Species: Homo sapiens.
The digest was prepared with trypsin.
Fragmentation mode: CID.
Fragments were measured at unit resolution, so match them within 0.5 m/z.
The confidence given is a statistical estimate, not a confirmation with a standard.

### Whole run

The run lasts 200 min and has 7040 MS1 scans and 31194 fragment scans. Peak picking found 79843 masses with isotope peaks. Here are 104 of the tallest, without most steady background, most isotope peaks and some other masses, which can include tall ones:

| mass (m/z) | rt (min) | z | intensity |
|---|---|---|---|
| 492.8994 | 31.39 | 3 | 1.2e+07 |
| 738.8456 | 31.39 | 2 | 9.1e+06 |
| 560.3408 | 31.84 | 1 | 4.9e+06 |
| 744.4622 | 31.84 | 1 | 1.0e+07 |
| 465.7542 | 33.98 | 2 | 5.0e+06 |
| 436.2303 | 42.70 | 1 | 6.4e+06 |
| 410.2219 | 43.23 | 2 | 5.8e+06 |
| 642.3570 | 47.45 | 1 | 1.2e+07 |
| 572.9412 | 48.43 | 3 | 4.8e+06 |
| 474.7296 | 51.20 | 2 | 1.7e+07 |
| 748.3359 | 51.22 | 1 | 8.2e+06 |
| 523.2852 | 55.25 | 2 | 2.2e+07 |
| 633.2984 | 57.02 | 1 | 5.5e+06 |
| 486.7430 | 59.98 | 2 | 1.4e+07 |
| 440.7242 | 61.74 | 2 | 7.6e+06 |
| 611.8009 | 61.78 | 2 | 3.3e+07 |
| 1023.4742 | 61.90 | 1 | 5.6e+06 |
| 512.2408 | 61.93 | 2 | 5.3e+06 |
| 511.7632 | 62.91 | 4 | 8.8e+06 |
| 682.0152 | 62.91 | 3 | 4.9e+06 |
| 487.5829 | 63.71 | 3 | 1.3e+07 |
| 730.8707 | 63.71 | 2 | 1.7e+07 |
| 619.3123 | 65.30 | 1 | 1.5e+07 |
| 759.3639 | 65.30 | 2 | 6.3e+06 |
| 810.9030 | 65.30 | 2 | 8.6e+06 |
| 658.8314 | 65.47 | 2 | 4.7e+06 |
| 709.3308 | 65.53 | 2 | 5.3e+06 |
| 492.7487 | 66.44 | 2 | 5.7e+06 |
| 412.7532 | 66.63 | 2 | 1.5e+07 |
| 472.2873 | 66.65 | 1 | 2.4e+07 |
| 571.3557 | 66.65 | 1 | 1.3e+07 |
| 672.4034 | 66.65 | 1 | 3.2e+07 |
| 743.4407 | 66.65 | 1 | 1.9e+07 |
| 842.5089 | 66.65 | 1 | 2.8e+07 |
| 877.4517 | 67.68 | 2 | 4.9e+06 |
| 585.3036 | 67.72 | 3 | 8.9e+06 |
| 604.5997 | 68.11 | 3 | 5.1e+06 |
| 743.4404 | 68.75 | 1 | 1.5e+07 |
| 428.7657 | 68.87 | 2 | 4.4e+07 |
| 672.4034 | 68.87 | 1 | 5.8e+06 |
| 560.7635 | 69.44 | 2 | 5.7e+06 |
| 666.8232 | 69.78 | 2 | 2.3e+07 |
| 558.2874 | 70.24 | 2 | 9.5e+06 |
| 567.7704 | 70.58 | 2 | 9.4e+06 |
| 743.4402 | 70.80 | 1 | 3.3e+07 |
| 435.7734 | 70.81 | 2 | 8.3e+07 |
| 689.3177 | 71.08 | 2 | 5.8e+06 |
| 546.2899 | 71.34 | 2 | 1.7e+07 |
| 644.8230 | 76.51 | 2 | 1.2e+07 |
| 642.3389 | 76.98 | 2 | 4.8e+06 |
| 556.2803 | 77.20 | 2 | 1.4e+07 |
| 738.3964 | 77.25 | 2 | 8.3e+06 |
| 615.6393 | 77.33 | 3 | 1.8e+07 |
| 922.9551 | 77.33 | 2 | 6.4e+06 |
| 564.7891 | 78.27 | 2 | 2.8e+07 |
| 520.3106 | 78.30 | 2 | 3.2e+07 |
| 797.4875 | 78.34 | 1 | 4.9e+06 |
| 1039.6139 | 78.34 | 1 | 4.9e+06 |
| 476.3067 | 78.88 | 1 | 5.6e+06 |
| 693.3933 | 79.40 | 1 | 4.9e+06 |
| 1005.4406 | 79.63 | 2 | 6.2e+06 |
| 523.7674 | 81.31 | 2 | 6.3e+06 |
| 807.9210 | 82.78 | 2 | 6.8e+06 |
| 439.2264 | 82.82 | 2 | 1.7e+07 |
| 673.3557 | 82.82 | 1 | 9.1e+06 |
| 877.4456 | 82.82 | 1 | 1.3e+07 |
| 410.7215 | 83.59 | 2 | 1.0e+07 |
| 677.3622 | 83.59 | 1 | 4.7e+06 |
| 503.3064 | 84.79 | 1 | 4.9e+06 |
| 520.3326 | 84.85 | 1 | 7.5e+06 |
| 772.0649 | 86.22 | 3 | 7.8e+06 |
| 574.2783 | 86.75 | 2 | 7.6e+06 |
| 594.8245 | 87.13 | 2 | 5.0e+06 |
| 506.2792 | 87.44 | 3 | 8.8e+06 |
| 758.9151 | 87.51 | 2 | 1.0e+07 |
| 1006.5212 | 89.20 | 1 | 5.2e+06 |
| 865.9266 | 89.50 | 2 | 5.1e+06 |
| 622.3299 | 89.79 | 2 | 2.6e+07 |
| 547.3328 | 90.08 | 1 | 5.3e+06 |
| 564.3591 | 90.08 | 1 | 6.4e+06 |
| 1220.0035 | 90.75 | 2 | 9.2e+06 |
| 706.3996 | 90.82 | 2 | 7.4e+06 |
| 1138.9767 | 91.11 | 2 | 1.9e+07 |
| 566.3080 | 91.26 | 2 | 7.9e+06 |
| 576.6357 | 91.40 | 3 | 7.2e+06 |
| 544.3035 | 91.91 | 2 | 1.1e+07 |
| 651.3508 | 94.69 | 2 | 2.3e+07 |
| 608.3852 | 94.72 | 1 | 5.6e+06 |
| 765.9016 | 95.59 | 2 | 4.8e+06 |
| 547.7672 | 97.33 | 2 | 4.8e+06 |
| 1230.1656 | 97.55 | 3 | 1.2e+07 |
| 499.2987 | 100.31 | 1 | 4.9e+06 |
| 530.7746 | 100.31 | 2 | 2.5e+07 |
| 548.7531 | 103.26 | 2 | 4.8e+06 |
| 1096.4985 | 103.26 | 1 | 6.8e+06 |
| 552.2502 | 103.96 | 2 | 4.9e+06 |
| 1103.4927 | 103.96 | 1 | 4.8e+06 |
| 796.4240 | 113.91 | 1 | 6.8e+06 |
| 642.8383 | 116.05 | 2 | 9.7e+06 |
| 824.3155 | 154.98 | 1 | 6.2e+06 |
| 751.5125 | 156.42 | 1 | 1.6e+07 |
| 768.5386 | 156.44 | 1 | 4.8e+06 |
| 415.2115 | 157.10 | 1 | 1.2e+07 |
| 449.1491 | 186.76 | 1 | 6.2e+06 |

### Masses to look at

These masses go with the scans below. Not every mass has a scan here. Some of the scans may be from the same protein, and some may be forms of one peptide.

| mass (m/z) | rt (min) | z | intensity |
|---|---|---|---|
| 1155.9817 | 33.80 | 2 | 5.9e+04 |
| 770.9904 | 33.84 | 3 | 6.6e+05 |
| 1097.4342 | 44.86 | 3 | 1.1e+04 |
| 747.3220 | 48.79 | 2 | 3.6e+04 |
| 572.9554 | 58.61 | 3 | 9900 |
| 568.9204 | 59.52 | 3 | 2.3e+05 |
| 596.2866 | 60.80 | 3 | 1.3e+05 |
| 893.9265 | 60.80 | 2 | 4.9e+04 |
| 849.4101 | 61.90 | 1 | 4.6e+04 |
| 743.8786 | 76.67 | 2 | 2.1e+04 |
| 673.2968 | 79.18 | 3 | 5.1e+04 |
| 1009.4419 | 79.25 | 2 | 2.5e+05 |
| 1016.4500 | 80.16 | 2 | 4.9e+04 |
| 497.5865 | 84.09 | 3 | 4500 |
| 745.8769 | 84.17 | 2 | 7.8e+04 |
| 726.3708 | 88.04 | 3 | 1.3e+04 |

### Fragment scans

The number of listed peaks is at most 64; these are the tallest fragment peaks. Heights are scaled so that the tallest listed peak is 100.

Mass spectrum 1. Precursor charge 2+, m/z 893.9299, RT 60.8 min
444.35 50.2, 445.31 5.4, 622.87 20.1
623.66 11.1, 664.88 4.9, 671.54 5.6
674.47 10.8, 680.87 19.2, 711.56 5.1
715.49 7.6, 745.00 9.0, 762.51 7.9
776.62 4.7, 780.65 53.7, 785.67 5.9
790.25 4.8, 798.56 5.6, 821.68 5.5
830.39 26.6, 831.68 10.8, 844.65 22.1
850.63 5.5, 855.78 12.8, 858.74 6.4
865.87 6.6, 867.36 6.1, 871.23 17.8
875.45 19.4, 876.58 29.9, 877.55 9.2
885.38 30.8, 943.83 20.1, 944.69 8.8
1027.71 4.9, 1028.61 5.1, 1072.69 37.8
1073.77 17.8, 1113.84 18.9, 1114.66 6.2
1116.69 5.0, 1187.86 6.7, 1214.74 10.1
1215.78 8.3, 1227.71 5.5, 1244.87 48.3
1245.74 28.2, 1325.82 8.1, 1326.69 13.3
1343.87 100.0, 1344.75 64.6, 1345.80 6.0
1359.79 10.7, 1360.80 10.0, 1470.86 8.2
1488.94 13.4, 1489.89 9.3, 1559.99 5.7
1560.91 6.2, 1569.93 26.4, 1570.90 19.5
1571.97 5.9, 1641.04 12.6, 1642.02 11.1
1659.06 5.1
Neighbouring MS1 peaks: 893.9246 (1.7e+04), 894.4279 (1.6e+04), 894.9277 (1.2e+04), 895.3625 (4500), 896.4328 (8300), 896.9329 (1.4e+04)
Likeliest peptide: GAVAEDGDELRTEPEAK
Estimated confidence: 99%
Matched peaks: 444.35 y_4, 445.31 y_4 iso1, 671.54 y_12-18^2+, 674.47 y_6, 715.49 b_8, 745.00 y_13^2+, 780.65 y_14^2+, 785.67 b_15^2+, 830.39 y_15^2+ or y_7, 844.65 b_9, 865.87 y_16^2+, 885.38 parent-18^2+, 943.83 y_8, 944.69 y_8 iso1, 1072.69 y_9, 1073.77 y_9 iso1, 1113.84 b_11, 1114.66 b_11 iso1, 1187.86 y_10, 1214.74 b_12, 1215.78 b_12 iso1, 1227.71 y_11-17, 1244.87 y_11, 1245.74 y_11 iso1, 1325.82 b_13-18, 1326.69 b_13-17, 1343.87 b_13, 1344.75 b_13 iso1, 1359.79 y_12, 1360.80 y_12 iso1, 1470.86 y_13-18, 1488.94 y_13, 1489.89 y_13 iso1, 1559.99 y_14, 1560.91 y_14 iso1, 1569.93 b_15, 1570.90 b_15 iso1, 1641.04 b_16, 1642.02 b_16 iso1, 1659.06 y_15

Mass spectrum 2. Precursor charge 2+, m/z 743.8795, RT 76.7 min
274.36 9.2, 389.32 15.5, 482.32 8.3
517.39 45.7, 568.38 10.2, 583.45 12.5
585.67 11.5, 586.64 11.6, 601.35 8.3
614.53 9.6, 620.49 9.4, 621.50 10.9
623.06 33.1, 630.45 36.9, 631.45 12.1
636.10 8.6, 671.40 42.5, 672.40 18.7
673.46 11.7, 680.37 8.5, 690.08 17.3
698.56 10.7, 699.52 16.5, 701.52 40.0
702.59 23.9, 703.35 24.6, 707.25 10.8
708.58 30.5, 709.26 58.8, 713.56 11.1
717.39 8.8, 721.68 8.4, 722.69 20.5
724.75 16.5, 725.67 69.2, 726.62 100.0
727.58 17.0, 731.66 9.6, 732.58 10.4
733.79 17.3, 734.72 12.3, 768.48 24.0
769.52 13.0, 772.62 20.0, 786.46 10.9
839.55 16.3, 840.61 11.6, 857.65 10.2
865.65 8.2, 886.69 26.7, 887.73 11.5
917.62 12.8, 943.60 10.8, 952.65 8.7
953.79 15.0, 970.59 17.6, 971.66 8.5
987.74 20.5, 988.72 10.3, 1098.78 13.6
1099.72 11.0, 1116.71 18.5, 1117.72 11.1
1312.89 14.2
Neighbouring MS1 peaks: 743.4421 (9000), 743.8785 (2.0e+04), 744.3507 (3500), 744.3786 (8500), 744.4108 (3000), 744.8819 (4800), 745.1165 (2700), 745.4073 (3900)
Likeliest peptide: ELQETNAALQDVR
Estimated confidence: 99%
Matched peaks: 274.36 y_2, 389.32 y_3, 482.32 b_4-18, 517.39 y_4, 583.45 b_5-18, 601.35 b_5, 623.06 y_11^2+, 630.45 y_5, 631.45 y_5 iso1, 701.52 y_6, 702.59 y_6 iso1, 768.48 b_7-18, 769.52 b_7-18 iso1, 772.62 y_7, 786.46 b_7, 839.55 b_8-18, 857.65 b_8, 886.69 y_8, 887.73 y_8 iso1, 952.65 b_9-18, 970.59 b_9, 971.66 b_9 iso1, 987.74 y_9, 988.72 y_9 iso1, 1116.71 y_10, 1117.72 y_10 iso1, 1312.89 b_12

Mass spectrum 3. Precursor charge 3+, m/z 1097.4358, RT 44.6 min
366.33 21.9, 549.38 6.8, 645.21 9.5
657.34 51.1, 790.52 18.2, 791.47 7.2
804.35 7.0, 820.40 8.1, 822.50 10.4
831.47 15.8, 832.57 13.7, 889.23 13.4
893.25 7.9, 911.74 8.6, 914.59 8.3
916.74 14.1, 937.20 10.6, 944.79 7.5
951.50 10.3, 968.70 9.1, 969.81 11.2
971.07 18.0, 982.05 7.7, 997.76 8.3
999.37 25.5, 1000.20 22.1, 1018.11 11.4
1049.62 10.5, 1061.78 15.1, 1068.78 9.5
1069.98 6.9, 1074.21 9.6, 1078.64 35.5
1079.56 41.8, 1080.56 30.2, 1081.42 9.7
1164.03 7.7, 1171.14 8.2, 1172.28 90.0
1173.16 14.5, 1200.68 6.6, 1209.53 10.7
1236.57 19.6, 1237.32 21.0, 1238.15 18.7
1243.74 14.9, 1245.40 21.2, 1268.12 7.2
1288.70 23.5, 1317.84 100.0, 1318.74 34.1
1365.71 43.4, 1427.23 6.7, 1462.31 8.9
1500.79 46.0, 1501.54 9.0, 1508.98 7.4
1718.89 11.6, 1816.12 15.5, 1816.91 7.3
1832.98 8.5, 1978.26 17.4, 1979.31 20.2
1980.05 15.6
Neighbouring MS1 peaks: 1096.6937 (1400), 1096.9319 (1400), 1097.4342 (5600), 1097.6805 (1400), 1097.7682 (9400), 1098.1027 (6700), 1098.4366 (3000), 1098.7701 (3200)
Likeliest peptide: unassigned

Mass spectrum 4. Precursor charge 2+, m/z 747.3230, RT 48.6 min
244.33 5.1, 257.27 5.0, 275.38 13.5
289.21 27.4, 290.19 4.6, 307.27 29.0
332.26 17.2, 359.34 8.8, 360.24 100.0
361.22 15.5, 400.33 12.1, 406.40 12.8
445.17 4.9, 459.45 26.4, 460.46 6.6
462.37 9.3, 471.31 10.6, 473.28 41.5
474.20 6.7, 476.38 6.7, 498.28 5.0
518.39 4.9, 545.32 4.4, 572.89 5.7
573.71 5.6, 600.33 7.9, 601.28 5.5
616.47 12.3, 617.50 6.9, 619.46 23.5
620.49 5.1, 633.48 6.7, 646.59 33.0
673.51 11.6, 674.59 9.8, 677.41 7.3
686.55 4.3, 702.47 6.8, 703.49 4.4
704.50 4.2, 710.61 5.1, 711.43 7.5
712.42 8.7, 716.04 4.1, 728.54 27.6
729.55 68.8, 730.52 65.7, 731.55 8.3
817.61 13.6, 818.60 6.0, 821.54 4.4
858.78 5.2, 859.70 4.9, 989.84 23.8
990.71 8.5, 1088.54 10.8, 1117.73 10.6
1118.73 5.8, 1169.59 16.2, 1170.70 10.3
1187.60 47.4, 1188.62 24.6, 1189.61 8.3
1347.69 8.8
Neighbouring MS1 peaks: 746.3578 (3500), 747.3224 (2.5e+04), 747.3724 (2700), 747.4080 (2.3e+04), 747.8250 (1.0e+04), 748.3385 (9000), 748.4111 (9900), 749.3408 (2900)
Likeliest peptide: no reliable match

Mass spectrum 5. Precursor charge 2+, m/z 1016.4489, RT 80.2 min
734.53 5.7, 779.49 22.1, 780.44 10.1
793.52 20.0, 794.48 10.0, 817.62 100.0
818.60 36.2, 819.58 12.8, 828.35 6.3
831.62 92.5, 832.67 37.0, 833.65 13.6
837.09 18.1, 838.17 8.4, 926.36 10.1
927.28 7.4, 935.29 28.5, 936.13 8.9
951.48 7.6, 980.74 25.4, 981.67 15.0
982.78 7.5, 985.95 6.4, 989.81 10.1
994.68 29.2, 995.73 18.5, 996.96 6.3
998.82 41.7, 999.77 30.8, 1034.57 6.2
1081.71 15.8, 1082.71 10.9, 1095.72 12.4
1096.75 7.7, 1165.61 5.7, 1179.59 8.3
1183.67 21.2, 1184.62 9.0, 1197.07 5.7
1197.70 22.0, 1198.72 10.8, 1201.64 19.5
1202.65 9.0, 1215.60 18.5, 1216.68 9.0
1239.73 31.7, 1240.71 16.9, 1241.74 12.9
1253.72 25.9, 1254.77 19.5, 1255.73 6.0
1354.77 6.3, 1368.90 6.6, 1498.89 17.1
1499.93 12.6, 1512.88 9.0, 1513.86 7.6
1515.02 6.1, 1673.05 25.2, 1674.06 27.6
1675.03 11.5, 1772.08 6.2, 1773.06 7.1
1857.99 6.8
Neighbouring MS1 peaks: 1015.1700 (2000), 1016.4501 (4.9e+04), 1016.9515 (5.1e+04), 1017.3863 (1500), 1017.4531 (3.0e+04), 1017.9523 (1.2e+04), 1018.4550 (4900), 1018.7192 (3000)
Likeliest peptide: YPVC(cam)GSDGTTYPSGC(pam)QLR
Estimated confidence: 65%
Matched peaks: 734.53 y_6, 779.49 b_7, 780.44 b_7 iso1, 831.62 y_7, 832.67 y_7 iso1, 837.09 y_15^2+, 935.29 y_17^2+, 994.68 y_8, 995.73 y_8 iso1, 1095.72 y_9, 1096.75 y_9 iso1, 1183.67 b_11-18, 1184.62 b_11-18 iso1, 1201.64 b_11, 1202.65 b_11 iso1, 1253.72 y_11, 1254.77 y_11 iso1, 1368.90 y_12, 1512.88 y_14, 1513.86 y_14 iso1, 1772.08 y_16, 1773.06 y_16 iso1, 1857.99 b_17

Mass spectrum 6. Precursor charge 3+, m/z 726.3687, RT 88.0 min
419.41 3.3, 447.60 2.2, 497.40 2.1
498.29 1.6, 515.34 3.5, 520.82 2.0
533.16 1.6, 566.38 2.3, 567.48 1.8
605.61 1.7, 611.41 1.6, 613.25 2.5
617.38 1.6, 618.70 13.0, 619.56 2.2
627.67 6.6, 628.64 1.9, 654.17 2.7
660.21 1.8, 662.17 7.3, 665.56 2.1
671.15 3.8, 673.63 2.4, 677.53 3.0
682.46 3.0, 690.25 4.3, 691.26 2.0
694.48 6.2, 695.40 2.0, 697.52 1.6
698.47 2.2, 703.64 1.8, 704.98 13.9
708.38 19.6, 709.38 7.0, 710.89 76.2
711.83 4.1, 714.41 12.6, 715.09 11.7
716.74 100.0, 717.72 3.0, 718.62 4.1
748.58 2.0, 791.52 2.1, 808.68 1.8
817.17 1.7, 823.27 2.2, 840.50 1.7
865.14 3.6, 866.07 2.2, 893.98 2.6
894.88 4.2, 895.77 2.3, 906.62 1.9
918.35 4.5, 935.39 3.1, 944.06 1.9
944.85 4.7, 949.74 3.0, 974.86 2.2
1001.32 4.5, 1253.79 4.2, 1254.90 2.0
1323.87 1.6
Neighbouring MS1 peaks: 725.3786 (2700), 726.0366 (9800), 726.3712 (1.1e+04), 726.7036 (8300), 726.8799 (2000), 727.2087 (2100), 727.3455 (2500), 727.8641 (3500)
Likeliest peptide: none found

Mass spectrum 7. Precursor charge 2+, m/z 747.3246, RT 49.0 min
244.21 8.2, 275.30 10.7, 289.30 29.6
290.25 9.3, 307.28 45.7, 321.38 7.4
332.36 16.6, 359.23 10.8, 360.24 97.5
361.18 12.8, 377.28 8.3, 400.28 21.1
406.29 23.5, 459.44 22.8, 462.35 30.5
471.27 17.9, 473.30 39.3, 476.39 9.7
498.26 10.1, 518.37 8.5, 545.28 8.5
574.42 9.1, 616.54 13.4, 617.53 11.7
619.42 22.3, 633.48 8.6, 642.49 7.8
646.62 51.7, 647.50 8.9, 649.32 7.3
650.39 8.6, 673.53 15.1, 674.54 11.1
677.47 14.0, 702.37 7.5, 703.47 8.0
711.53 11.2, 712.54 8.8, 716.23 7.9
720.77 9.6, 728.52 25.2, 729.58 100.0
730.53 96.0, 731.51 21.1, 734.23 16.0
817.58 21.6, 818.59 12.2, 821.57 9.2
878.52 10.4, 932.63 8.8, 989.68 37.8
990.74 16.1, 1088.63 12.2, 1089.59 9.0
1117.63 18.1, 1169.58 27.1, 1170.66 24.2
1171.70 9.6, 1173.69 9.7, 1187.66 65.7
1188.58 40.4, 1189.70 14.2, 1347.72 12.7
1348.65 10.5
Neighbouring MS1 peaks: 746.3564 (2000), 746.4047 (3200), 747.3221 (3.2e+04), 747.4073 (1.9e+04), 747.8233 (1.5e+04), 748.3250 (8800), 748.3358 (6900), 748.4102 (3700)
Likeliest peptide: unknown

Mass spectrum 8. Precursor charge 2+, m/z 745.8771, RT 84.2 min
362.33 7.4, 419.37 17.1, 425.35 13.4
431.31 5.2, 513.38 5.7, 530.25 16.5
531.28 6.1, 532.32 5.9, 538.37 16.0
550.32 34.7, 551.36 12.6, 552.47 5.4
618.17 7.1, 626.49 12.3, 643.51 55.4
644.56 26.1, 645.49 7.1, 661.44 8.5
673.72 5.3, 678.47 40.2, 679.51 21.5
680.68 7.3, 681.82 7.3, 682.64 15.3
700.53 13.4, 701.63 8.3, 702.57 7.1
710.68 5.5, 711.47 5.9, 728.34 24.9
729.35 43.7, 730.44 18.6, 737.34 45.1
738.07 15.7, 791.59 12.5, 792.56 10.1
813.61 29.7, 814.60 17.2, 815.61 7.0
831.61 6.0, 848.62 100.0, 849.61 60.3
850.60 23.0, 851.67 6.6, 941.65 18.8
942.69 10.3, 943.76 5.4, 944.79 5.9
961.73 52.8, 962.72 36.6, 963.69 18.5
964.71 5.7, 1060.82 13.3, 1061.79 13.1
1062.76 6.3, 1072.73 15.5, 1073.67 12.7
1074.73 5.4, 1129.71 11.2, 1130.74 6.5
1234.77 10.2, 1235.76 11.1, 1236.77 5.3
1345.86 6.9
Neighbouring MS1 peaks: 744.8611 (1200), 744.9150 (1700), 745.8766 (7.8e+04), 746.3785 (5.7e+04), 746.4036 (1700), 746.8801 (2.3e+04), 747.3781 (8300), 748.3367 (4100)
Likeliest peptide: AGQC(pam)VIGLQMGTNK
Estimated confidence: 90%
Matched peaks: 362.33 y_3, 419.37 y_4, 431.31 b_4, 513.38 b_5-17, 550.32 y_5, 551.36 y_5 iso1, 618.17 y_11^2+, 626.49 b_6-17, 643.51 b_6, 644.56 b_6 iso1, 661.44 y_6-17, 678.47 y_6, 679.51 y_6 iso1, 700.53 b_7, 710.68 y_13^2+, 737.34 parent-18^2+, 791.59 y_7, 813.61 b_8, 814.60 b_8 iso1, 831.61 y_8-17, 848.62 y_8, 849.61 y_8 iso1, 941.65 b_9, 942.69 b_9 iso1, 944.79 y_9-17, 961.73 y_9, 962.72 y_9 iso1, 1060.82 y_10, 1072.73 b_10, 1073.67 b_10 iso1, 1129.71 b_11, 1130.74 b_11 iso1, 1234.77 y_11, 1345.86 y_12-17

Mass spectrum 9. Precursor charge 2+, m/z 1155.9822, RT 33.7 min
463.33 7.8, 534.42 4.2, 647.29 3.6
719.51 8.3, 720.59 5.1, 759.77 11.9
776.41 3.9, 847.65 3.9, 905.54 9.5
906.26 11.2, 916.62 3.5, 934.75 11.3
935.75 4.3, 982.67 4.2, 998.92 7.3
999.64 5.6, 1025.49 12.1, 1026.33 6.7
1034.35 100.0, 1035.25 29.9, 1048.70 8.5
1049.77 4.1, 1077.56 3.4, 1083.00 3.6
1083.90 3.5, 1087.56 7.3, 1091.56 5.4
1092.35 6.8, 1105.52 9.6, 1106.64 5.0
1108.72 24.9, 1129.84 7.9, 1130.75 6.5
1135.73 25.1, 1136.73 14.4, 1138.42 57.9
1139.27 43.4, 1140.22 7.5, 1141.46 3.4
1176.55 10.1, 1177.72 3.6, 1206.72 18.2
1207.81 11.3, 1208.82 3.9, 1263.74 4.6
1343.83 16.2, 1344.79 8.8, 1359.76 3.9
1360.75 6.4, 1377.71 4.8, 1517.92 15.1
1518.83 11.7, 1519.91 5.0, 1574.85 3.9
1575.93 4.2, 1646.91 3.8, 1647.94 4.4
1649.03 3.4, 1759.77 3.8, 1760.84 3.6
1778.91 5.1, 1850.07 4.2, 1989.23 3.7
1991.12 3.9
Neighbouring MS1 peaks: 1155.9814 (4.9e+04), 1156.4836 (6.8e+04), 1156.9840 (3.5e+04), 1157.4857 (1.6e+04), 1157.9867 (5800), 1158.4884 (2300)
Likeliest peptide: EDAGEYEC(pam)HASNSQGQASASAK
Estimated confidence: 90%
Matched peaks: 463.33 y_5, 534.42 y_6, 647.29 b_6-18, 719.51 y_8, 720.59 y_8 iso1, 759.77 y_15^2+, 776.41 b_7-18, 847.65 y_9, 905.54 y_17^2+, 916.62 y_10-18, 934.75 y_10, 935.75 y_10 iso1, 1034.35 y_20^2+, 1048.70 y_11, 1049.77 y_11 iso1, 1077.56 a_9, 1087.56 b_9-18, 1091.56 y_21^2+, 1105.52 b_9, 1106.64 b_9 iso1, 1135.73 y_12, 1136.73 y_12 iso1, 1176.55 b_10, 1177.72 b_10 iso1, 1206.72 y_13, 1207.81 y_13 iso1, 1263.74 b_11, 1343.83 y_14, 1344.79 y_14 iso1, 1359.76 b_12-18, 1360.75 b_12-17, 1377.71 b_12, 1517.92 y_15, 1518.83 y_15 iso1, 1574.85 b_14-18, 1575.93 b_14-18 iso1, 1646.91 y_16, 1647.94 y_16 iso1, 1759.77 b_16-18

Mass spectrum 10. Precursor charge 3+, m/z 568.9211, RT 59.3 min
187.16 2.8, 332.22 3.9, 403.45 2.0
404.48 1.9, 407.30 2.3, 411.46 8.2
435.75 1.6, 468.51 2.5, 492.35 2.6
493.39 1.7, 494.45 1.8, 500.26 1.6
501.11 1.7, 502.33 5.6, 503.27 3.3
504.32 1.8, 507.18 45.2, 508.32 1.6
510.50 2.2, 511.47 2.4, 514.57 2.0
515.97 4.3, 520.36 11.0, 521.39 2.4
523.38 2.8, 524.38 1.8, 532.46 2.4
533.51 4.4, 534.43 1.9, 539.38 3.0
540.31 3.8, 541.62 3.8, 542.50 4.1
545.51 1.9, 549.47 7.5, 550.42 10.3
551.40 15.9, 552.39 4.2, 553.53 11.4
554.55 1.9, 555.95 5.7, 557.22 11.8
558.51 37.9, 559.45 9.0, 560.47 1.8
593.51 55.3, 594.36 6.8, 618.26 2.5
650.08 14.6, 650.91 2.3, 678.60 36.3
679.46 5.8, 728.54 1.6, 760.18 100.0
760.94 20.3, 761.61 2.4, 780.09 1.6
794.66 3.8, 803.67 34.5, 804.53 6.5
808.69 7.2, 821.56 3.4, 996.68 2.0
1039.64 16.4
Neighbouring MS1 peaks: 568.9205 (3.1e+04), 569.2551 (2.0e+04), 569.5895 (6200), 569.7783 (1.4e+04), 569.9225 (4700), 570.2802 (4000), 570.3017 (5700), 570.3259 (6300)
Likeliest peptide: VSYGIGDEEHDQE(me)GR
Estimated confidence: 30%
Alternative assignments: VSYGIGDEEHD(me)QEGR (25%); VSYGIGD(me)EEHDQEGR (10%); VSYGIGDE(me)EHDQEGR (10%)
Matched peaks for the leading candidate: 187.16 b_2, 332.22 b_3-18, 407.30 b_4, 411.46 b_8^2+, 502.33 b_5-18, 507.18 y_8^2+ or y_13^3+, 520.36 b_5, 521.39 b_5 iso1, 593.51 y_10^2+, 618.26 y_5, 650.08 y_11^2+, 678.60 y_12^2+, 760.18 y_13^2+, 803.67 y_14^2+, 821.56 b_8

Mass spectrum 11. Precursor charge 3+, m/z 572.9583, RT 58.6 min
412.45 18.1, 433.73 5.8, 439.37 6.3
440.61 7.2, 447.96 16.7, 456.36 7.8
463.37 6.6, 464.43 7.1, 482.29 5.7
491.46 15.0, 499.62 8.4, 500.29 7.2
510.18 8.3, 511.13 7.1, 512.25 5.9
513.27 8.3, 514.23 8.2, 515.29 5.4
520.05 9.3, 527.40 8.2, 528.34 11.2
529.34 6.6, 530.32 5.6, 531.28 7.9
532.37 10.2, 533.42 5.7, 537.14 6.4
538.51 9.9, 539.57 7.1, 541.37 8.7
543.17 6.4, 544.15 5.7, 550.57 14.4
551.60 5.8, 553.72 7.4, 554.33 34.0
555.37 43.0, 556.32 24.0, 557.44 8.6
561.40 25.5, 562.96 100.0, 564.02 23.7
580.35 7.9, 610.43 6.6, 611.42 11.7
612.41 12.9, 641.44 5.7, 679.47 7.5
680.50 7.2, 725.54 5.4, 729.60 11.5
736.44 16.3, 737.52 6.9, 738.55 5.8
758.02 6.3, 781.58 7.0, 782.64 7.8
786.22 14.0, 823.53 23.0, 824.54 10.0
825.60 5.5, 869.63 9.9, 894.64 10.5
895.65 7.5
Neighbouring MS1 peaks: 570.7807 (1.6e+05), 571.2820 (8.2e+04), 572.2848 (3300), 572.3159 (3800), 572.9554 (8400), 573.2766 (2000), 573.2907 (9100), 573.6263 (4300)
Likeliest peptide: GKAGAAAGGPGVSGVC(pam)VC(cam)K
Estimated confidence: 70%
Matched peaks: 412.45 y_7^2+, 447.96 b_12^2+, 456.36 b_6, 491.46 b_13^2+, 520.05 b_14^2+, 527.40 b_7, 554.33 y_18^3+, 580.35 y_4, 641.44 b_9, 679.47 y_5, 736.44 y_6, 737.52 y_6 iso1, 786.22 b_18^2+, 823.53 y_7, 824.54 y_7 iso1, 894.64 b_12, 895.65 b_12 iso1

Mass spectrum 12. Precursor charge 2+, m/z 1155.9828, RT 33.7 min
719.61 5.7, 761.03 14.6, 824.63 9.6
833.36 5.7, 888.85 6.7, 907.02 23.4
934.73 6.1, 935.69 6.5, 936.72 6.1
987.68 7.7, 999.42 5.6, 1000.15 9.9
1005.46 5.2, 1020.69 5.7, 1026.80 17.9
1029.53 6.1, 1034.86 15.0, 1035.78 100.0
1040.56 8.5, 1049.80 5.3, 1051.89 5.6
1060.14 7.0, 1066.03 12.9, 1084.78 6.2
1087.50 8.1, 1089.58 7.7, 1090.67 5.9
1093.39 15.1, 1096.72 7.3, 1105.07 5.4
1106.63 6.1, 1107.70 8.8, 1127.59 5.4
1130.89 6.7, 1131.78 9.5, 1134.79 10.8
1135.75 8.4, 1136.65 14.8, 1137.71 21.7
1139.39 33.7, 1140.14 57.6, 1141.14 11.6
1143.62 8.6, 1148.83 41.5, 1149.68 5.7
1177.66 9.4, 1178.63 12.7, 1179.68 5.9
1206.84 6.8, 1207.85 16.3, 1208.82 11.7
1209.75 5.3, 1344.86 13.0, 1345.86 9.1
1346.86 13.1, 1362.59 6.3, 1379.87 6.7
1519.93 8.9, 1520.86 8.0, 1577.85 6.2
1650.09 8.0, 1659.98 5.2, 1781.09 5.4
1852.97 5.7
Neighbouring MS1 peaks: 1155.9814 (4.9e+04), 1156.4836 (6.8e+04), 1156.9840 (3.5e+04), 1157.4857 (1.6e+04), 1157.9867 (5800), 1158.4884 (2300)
Likeliest peptide: no reliable match

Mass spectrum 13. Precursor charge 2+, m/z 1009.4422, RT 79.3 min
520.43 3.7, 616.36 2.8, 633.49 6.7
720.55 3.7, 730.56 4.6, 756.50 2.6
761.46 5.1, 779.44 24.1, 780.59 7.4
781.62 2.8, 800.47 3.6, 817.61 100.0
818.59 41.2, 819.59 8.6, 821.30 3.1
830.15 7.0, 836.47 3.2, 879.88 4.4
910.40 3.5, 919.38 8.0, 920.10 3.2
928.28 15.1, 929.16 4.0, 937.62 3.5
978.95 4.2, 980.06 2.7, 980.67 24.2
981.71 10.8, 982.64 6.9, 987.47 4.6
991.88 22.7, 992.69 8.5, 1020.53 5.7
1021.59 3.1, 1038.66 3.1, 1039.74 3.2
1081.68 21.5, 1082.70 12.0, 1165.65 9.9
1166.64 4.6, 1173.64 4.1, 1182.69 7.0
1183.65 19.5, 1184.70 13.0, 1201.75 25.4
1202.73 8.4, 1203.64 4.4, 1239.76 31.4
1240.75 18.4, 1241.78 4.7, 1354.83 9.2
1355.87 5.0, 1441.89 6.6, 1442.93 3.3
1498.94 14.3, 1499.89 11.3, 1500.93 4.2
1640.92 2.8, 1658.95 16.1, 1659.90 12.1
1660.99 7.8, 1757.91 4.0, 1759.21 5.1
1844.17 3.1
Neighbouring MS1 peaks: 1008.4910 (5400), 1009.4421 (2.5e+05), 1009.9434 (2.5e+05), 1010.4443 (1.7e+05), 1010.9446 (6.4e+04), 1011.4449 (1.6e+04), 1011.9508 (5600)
Likeliest peptide: YPVC(cam)GSDGTTYPSGC(cam)QLR
Estimated confidence: 99%
Matched peaks: 520.43 b_4, 633.49 y_5, 720.55 y_6, 761.46 b_7-18, 779.44 b_7, 780.59 b_7 iso1, 800.47 y_7-17, 817.61 y_7, 818.59 y_7 iso1, 830.15 y_15^2+, 836.47 b_8, 928.28 y_17^2+, 937.62 b_9, 980.67 y_8, 981.71 y_8 iso1, 1020.53 b_10-18, 1038.66 b_10, 1081.68 y_9, 1082.70 y_9 iso1, 1165.65 y_10-17, 1166.64 y_10-17 iso1, 1173.64 a_11, 1182.69 y_10, 1183.65 b_11-18, 1184.70 b_11-18 iso1, 1201.75 b_11, 1202.73 b_11 iso1, 1239.76 y_11, 1240.75 y_11 iso1, 1354.83 y_12, 1355.87 y_12 iso1, 1441.89 y_13, 1442.93 y_13 iso1, 1498.94 y_14, 1499.89 y_14 iso1, 1640.92 y_15-18, 1658.95 y_15, 1659.90 y_15 iso1, 1757.91 y_16

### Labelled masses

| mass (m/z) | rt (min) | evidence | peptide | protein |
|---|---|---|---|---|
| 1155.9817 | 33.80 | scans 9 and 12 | EDAGEYEC(pam)HASNSQGQASASAK | IGFBP7 |
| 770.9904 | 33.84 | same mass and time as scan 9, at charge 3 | EDAGEYEC(pam)HASNSQGQASASAK | IGFBP7 |
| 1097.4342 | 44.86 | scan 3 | not assigned | - |
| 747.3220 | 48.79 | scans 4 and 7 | not assigned | - |
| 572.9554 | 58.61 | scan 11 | GKAGAAAGGPGVSGVC(pam)VC(cam)K (uncertain) | IGFBP7, if the peptide is right |
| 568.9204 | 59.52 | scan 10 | VSYGIGDEEHDQE(me)GR (only a guess) | APEX1, if the peptide is right |
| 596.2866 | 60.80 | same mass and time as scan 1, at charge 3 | GAVAEDGDELRTEPEAK | APEX1 |
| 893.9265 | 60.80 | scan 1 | GAVAEDGDELRTEPEAK | APEX1 |
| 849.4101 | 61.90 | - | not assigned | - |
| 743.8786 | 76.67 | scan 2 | ELQETNAALQDVR | COMP |
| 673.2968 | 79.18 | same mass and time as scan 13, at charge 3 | YPVC(cam)GSDGTTYPSGC(cam)QLR | IGFBP7 |
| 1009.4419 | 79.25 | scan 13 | YPVC(cam)GSDGTTYPSGC(cam)QLR | IGFBP7 |
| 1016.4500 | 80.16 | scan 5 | YPVC(cam)GSDGTTYPSGC(pam)QLR (uncertain) | IGFBP7, if the peptide is right |
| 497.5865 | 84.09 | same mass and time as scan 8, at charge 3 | AGQC(pam)VIGLQMGTNK | CNN2 |
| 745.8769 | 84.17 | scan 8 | AGQC(pam)VIGLQMGTNK | CNN2 |
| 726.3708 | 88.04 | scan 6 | not assigned | - |

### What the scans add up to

- Scans 9 and 13: 2 peptides of Insulin-like growth factor-binding protein 7 (IGFBP7, Q16270). These scans cover residues 117-134 and 241-262 of its 282 residues. Scans 5 and 11 may belong here too.